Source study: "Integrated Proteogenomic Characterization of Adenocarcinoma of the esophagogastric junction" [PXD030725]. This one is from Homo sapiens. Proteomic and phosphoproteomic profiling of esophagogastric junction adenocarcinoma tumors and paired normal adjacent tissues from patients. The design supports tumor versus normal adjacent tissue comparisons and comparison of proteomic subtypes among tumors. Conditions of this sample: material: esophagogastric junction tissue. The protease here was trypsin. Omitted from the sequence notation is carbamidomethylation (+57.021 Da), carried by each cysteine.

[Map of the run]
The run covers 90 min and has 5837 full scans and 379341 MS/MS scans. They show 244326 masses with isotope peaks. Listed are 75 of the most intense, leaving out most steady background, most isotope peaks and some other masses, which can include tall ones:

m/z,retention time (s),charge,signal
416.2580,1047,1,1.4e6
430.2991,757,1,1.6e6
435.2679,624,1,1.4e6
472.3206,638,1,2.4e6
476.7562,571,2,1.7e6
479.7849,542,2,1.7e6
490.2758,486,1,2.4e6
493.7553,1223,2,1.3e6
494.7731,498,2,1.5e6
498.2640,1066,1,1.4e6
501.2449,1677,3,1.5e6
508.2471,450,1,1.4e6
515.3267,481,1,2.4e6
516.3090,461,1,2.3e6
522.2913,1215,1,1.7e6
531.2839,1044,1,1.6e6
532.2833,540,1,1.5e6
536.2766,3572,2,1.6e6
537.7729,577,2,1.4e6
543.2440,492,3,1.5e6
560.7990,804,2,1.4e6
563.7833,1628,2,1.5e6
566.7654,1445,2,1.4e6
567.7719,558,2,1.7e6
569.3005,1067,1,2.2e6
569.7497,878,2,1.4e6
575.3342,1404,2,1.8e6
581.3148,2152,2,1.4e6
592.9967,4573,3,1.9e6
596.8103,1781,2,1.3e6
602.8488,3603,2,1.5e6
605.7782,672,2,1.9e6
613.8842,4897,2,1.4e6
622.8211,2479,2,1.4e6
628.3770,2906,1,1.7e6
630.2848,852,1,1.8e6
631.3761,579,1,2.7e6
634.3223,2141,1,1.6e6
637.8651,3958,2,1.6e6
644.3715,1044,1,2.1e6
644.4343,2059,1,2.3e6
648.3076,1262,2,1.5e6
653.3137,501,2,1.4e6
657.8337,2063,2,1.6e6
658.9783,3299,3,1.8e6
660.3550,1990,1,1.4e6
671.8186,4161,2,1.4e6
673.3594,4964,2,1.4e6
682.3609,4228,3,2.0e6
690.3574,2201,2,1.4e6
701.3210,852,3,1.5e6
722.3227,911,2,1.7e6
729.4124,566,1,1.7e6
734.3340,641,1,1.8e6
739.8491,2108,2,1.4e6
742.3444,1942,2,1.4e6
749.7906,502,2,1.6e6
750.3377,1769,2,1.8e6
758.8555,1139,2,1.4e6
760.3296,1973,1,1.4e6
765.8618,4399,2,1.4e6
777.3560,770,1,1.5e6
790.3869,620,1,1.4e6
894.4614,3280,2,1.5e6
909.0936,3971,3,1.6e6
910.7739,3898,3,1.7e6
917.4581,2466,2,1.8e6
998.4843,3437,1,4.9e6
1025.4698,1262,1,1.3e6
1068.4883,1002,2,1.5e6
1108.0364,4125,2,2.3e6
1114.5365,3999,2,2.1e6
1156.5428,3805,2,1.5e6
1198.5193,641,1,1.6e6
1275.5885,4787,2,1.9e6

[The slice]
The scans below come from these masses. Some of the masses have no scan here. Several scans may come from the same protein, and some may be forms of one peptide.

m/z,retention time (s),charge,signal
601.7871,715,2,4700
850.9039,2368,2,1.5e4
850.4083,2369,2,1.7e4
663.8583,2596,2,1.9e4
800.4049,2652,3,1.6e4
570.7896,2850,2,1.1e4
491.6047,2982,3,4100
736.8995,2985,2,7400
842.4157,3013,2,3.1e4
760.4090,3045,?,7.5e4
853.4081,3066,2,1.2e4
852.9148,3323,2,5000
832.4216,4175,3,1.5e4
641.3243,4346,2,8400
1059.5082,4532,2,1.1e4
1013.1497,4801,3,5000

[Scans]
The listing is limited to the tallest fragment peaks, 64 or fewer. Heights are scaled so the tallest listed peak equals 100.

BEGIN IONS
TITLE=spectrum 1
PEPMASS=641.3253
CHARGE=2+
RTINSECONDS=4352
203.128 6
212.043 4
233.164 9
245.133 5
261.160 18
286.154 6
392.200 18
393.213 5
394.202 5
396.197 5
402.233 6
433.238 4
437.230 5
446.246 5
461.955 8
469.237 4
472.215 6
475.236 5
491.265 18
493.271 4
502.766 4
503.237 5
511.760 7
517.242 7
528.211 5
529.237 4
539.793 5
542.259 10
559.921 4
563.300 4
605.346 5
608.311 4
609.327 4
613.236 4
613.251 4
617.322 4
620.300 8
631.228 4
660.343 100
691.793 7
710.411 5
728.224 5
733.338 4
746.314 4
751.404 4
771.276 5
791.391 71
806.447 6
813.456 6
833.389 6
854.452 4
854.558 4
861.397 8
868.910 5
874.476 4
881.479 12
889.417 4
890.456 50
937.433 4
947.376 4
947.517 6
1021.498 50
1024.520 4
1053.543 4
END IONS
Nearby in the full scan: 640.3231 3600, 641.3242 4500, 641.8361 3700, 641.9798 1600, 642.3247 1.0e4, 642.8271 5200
Match: FIMVMPGMISR (prob. 0.95); alternatively FLMVMPGMISR (prob. 0.05)
Assignments (first sequence):
233.164 → a2
245.133 → int. IM
261.160 → b2
392.200 → b3
396.197 → y7++
475.236 → int. IMVM
491.265 → b4
563.300 → y5
660.343 → y6
791.391 → y7
889.417 → b8-H2O
890.456 → y8
1021.498 → y9

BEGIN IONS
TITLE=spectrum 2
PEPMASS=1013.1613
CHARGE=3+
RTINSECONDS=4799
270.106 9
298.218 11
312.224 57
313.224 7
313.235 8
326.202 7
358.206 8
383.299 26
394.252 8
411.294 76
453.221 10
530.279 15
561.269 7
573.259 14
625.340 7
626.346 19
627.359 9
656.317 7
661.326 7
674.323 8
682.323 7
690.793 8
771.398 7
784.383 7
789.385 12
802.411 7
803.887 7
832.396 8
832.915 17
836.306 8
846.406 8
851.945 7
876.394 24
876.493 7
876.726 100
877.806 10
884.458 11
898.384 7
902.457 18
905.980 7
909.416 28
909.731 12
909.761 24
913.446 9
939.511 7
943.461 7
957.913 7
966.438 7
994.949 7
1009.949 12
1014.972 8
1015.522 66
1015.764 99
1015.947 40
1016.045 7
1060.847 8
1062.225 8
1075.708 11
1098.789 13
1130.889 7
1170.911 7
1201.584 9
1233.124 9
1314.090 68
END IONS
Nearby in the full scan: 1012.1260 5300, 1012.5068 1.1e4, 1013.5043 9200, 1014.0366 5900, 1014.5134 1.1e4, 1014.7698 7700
Match: unknown

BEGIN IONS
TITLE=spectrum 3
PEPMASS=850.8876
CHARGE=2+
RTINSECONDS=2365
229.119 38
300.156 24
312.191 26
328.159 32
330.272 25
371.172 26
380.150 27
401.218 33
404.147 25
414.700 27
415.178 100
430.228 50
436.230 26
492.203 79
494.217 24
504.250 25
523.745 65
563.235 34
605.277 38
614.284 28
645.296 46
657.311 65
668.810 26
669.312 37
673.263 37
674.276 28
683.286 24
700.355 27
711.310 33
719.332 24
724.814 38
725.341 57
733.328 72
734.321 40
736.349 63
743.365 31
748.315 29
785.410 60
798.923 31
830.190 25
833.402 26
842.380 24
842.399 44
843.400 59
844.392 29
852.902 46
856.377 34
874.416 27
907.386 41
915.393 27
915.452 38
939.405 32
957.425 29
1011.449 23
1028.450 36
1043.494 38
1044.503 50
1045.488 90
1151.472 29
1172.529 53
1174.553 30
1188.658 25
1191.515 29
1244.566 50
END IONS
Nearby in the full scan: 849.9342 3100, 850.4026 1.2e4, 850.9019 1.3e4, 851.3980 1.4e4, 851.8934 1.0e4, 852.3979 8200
Match: IDLDAEEEN(+0.98)IQEGPK (prob. 0.25); alternatively IDLDAEEENIQ(+0.98)EGPK (prob. 0.15)
Assignments (first sequence):
229.119 → b2
430.228 → y4
614.284 → y11-NH3++
657.311 → b6
842.380 → p-NH3++
915.393 → b8
915.452 → y8
1044.503 → y9
1244.566 → y11

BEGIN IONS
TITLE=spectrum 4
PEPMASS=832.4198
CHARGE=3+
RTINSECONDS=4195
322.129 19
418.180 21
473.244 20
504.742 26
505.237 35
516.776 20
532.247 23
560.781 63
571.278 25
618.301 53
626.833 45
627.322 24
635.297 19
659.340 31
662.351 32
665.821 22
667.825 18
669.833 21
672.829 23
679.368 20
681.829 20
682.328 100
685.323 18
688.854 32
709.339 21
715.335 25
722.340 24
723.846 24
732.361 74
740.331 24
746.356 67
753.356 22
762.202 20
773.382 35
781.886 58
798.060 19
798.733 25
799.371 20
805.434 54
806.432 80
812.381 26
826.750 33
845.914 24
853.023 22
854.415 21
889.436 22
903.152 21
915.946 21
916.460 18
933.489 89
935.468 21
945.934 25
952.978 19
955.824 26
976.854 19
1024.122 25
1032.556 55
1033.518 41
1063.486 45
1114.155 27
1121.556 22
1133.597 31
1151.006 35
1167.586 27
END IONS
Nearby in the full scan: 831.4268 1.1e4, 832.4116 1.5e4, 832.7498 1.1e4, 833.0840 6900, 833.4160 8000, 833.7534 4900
Match: KHFGEFFNLNQTVQSTIEDIK (prob. 0.90)
Assignments:
516.776 → y9++
560.781 → b9++
672.829 → b11-H2O++
681.829 → b11++
723.846 → b12-NH3++
732.361 → b12++
746.356 → b6
773.382 → b13-NH3++
781.886 → b13++
805.434 → y7
826.750 → p-NH3+++
845.914 → b14++
889.436 → b15++
916.460 → y8-NH3
933.489 → y8
1032.556 → y9
1033.518 → y18-NH3++
1133.597 → y10

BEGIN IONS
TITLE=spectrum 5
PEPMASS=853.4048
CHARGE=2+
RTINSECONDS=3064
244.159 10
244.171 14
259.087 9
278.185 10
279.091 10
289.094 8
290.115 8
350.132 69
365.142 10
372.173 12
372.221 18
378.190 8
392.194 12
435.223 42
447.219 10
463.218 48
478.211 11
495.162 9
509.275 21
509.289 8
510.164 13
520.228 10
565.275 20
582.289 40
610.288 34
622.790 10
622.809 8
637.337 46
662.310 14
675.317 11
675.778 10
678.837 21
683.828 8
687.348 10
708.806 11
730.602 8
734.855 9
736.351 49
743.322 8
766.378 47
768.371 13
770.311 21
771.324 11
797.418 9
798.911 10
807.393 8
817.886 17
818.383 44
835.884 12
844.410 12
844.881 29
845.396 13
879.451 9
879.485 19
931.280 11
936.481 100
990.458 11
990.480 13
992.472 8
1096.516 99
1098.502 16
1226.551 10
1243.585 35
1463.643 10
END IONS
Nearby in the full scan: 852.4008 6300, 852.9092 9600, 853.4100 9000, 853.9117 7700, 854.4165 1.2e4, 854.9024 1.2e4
Match: AYDLFCGLEQHGAPK (prob. 0.99)
Assignments:
350.132 → b3
372.221 → y4
435.223 → a4
463.218 → b4
478.211 → int. LFCG
509.289 → y5
582.289 → a5
610.288 → b5
637.337 → y6
678.837 → y12++
736.351 → y13++
766.378 → y7
770.311 → b6
817.886 → y14++
844.410 → p-H2O++
844.881 → p-NH3++
879.485 → y8
936.481 → y9
1096.516 → y10
1226.551 → y11-NH3
1243.585 → y11

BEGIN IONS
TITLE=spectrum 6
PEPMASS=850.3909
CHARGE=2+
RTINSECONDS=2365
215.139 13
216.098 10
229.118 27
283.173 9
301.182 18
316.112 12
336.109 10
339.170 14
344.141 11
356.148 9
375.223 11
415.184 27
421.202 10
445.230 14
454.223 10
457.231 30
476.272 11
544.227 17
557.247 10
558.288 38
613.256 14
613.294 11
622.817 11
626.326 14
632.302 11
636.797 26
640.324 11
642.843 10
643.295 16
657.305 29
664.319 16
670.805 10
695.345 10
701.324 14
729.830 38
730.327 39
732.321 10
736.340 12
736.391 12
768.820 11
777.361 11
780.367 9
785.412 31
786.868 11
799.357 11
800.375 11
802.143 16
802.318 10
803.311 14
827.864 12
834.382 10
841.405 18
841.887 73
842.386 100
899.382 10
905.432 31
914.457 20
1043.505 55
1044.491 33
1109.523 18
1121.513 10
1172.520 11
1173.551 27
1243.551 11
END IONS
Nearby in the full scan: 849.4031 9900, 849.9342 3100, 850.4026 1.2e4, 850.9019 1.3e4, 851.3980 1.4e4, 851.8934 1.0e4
Match: IDLDAEEENIQEGPK (prob. 0.99)
Assignments:
229.118 → b2
301.182 → y3
316.112 → int. DAE
415.184 → int. DLDA
457.231 → b4
558.288 → y5
613.294 → y11-H2O++
657.305 → b6
670.805 → y12-H2O++
736.340 → y13++
785.412 → y7
841.405 → p-H2O++
841.887 → p-NH3++
842.386 → p-NH3++ isotope
914.457 → y8
1043.505 → y9
1172.520 → y10
Likely interfering peptide: ELGEYGFHEYTEVK (2+), giving y3 375.223, y4 476.272, y7 905.432, y9 1109.523

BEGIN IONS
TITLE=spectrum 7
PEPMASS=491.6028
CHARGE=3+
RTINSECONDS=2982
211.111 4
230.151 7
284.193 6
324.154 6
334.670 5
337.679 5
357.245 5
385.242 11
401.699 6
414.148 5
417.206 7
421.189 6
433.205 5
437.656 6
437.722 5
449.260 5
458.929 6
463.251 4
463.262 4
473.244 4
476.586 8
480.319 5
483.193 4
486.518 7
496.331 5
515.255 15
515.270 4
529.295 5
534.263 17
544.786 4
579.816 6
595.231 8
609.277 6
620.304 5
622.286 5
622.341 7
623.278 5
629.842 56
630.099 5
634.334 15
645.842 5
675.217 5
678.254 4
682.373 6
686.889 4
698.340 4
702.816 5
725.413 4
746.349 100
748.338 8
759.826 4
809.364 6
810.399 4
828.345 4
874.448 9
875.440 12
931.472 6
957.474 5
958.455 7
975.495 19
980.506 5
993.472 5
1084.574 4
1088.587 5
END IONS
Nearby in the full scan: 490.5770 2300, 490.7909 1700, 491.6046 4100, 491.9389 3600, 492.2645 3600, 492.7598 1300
Match: TIGILTKPDLMDR (prob. 0.99)
Assignments:
230.151 → int. TK
385.242 → b4
421.189 → y3
437.722 → y7++
480.319 → b5-H2O
534.263 → y4
544.786 → y9++
629.842 → y11++
746.349 → y6
874.448 → y7
957.474 → y8-H2O
958.455 → y8-NH3
975.495 → y8
1088.587 → y9

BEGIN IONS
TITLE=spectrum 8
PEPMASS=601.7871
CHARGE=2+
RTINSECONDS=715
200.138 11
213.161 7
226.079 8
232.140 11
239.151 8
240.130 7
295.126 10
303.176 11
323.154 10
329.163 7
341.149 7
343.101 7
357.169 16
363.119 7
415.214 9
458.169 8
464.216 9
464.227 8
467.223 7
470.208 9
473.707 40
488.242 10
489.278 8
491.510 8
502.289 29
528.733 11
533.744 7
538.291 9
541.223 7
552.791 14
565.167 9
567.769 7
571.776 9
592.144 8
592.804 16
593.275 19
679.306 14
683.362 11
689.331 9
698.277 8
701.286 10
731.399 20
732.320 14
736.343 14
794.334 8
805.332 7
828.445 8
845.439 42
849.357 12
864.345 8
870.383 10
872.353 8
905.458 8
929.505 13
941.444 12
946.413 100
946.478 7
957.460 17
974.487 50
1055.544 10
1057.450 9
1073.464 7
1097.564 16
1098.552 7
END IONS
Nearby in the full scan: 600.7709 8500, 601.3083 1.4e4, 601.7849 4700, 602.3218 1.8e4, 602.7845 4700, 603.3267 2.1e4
Match: KQPCEAWAGR (prob. 0.99)
Assignments:
232.140 → y2
239.151 → b2-H2O
240.130 → b2-NH3
303.176 → y3
458.169 → int. PCEA
473.707 → y8++
528.733 → y9-H2O++
593.275 → p-NH3++
689.331 → y6
849.357 → y7
946.413 → y8
1057.450 → y9-NH3

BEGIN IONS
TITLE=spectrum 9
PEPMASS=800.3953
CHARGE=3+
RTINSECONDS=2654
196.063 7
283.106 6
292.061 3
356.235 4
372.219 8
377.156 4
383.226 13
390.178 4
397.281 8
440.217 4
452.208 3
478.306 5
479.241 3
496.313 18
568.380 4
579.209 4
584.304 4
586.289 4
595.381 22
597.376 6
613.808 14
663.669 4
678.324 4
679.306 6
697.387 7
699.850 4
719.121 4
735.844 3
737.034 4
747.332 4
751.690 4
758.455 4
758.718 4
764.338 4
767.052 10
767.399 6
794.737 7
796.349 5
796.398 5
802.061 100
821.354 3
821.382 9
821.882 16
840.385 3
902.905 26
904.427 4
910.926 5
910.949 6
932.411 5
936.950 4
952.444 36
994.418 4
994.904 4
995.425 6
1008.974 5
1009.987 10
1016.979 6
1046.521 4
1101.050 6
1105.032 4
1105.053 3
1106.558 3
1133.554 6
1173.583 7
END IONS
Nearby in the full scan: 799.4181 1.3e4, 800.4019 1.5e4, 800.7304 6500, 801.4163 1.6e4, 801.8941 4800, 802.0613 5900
Match: AIPTIVSDGN(+0.98)TTFQEKCYTPR (prob. 0.20); alternatively AIPTIVSDGNTTFQ(+0.98)EKCYTPR (prob. 0.05)
Assignments (first sequence):
383.226 → b4
478.306 → b5-H2O
496.313 → b5
595.381 → b6
764.338 → y12-H2O++
902.905 → y15++
952.444 → y16++
1008.974 → y17++

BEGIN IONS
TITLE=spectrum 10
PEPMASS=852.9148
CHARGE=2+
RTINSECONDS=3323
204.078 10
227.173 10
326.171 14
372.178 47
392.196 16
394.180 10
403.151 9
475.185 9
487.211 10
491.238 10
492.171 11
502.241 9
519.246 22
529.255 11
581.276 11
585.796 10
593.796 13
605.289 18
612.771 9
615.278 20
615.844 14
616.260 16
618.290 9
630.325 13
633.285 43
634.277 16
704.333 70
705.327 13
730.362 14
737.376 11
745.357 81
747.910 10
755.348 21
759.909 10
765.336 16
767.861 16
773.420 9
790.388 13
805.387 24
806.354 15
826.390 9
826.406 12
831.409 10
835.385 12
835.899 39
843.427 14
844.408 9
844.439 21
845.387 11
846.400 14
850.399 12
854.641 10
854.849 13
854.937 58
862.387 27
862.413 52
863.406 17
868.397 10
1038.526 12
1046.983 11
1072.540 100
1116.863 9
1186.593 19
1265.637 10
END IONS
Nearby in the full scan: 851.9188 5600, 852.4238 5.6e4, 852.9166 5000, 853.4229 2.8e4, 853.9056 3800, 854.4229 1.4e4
Match: EEIFNPLGTPSQNMK (prob. 0.99)
Assignments:
372.178 → b3
392.196 → y3
502.241 → y4-H2O
519.246 → b4
593.796 → y11++
605.289 → a5
615.278 → b5-H2O
616.260 → b5-NH3
633.285 → b5
704.333 → y6
805.387 → y7
826.406 → b7-NH3
843.427 → b7
844.408 → p-NH3++
845.387 → y8-NH3
862.413 → y8
1072.540 → y10
1186.593 → y11

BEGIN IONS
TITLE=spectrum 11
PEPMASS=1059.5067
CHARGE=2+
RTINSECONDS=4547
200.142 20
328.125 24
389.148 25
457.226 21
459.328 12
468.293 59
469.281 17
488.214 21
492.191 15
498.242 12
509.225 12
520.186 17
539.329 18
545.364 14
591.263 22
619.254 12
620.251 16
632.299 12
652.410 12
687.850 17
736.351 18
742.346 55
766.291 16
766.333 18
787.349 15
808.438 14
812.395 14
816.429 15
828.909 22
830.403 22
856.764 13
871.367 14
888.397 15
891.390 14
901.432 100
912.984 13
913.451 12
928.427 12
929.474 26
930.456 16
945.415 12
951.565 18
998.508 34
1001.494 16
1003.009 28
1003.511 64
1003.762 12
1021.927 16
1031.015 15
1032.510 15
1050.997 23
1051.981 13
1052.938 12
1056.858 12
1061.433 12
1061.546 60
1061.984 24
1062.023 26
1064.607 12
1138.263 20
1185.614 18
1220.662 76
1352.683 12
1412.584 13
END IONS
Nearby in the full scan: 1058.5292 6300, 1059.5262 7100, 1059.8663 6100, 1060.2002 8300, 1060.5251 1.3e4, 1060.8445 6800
Match: MEQMVFCQDQIYSVVLK (prob. 0.90)
Assignments:
389.148 → b3
492.191 → a4
520.186 → b4
545.364 → y5
591.263 → a5
619.254 → b5
766.333 → b6
929.474 → y15++
1050.997 → p-NH3++
1064.607 → y9
1352.683 → y11

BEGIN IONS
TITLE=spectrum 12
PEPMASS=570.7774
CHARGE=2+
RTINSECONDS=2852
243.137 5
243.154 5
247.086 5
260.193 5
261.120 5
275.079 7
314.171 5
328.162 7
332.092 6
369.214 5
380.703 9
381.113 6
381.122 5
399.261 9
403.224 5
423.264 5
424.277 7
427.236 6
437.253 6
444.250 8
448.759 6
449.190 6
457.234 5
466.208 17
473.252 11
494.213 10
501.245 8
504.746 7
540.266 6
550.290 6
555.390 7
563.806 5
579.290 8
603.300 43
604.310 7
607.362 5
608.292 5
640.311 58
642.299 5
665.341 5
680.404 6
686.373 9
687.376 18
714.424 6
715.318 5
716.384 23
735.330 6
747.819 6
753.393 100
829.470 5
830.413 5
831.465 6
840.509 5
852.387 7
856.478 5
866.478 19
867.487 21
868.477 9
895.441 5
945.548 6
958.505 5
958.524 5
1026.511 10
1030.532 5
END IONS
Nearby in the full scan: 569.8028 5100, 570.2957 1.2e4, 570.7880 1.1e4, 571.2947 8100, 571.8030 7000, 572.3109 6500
Match: GGCILCGYLK (prob. 0.99)
Assignments:
247.086 → a3
260.193 → y2
275.079 → b3
381.122 → int. CGY
423.264 → y3
473.252 → a5
501.245 → b5
640.311 → y5
753.393 → y6
866.478 → y7
867.487 → y7 isotope
1026.511 → y8

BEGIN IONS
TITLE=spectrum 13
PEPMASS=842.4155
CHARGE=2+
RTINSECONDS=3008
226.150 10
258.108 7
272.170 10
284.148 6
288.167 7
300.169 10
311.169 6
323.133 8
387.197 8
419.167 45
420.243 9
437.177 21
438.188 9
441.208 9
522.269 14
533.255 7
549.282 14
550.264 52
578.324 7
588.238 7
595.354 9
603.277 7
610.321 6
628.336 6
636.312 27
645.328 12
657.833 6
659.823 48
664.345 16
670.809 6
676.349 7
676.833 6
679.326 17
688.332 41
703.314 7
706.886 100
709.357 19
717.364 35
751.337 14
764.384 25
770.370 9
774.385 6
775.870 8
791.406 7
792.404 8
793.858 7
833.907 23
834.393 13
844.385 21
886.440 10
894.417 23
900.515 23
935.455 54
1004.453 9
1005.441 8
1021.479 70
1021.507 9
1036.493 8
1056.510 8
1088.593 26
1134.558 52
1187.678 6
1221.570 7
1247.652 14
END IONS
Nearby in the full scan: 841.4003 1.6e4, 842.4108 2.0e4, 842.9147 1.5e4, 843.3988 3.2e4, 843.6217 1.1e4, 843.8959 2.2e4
Match: YSWLLQEQSETATK (prob. 0.99)
Assignments:
419.167 → b3-H2O
420.243 → y4
437.177 → b3
522.269 → a4
549.282 → y5
550.264 → b4
636.312 → y6
645.328 → b5-H2O
717.364 → y12++
764.384 → y7
774.385 → b6-NH3
791.406 → b6
833.907 → p-NH3++
1004.453 → y9-NH3
1021.479 → y9
1134.558 → y10
1247.652 → y11

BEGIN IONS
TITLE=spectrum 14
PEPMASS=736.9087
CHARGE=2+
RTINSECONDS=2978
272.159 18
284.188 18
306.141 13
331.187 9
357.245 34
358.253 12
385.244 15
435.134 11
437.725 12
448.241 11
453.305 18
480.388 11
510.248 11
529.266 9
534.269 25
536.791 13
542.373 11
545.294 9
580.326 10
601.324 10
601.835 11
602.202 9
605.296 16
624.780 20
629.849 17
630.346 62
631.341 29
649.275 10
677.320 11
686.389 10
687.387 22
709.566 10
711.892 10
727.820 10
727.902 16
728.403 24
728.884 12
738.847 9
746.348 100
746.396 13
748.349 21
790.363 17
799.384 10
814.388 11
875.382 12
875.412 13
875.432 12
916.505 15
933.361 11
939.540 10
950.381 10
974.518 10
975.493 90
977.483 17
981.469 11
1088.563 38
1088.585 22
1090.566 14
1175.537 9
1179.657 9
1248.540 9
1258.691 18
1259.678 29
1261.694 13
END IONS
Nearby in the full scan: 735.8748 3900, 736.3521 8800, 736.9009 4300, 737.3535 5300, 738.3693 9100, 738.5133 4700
The same neutral mass as scan 7, at another charge and at about the same time. Recurring here: scan 7's b4, y4, y6, y7++, y8, y9 and y11++.
Match: TIGILTKPDLMDR (prob. 0.99)
Assignments:
272.159 → b3
385.244 → b4
437.725 → y7++
534.269 → y4
601.324 → y10++
629.849 → y11++
686.389 → y12++
727.902 → p-H2O++
728.403 → p-NH3++
746.348 → y6
939.540 → b9
975.493 → y8
1088.585 → y9
1258.691 → y11

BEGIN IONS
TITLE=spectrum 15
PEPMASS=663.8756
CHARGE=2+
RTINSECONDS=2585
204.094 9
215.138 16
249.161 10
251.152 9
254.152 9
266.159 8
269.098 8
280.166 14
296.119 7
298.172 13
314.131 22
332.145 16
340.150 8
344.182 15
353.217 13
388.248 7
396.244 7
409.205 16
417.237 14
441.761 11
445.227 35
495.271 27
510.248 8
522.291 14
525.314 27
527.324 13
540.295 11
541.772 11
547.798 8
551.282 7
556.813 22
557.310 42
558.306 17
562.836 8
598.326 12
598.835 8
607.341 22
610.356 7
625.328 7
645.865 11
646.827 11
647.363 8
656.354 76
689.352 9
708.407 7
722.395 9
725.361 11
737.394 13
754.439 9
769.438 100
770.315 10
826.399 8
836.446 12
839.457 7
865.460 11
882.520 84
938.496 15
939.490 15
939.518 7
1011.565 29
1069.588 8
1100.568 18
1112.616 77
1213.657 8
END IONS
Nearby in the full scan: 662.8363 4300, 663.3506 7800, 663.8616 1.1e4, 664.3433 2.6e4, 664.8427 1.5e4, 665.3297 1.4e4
Match: LTTELIMHIQK (prob. 0.99)
Assignments:
215.138 → b2
298.172 → b3-H2O
314.131 → int. TTE-H2O
332.145 → int. TTE
344.182 → int. TEL
388.248 → y3
417.237 → a4
441.761 → y7++
445.227 → b4
495.271 → int. LIMH
510.248 → int. MHIQ
525.314 → y4
540.295 → b5-H2O
547.798 → y9-H2O++
556.813 → y9++
558.306 → b5
598.326 → y10-H2O++
607.341 → y10++
656.354 → y5
769.438 → y6
882.520 → y7
939.490 → b8
1011.565 → y8
1112.616 → y9
1213.657 → y10

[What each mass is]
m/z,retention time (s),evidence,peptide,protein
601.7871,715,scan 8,KQPCEAWAGR,MX2
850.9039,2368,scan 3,IDLDAEEEN(+0.98)IQEGPK (only a guess),"SLC5A1, if the peptide is right"
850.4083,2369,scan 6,IDLDAEEENIQEGPK,SLC5A1
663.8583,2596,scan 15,LTTELIMHIQK,MX2
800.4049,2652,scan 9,AIPTIVSDGN(+0.98)TTFQEKCYTPR (only a guess),"SLC5A1, if the peptide is right"
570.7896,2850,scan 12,GGCILCGYLK,SLC5A1
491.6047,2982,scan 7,TIGILTKPDLMDR,MX2
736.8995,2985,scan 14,TIGILTKPDLMDR,MX2
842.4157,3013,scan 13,YSWLLQEQSETATK,MX2
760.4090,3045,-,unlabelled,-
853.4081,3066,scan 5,AYDLFCGLEQHGAPK,SLC5A1
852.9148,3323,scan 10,EEIFNPLGTPSQNMK,MX2
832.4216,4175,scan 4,KHFGEFFNLNQTVQSTIEDIK,MX2
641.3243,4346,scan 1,FIMVMPGMISR,SLC5A1 (or a close relative)
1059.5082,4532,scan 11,MEQMVFCQDQIYSVVLK,MX2
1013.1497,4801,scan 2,unlabelled,-

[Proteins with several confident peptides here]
- Scans 1, 5, 6 and 12: 4 peptides of Sodium/glucose cotransporter 1 (SLC5A1, P13866). These scans cover residues 312-321, 326-336, 571-585 and 605-619 of its 664 residues. 1 of the peptides could also come from a close relative. Scans 3 and 9 may belong here too.
- Scans 4, 7, 8, 10, 11, 13, 14 and 15: 7 peptides of Interferon-induced GTP-binding protein Mx2 (MX2, P20592). These scans cover residues 161-170, 289-301, 374-384, 537-557, 574-590, 594-608 and 675-688 of its 715 residues.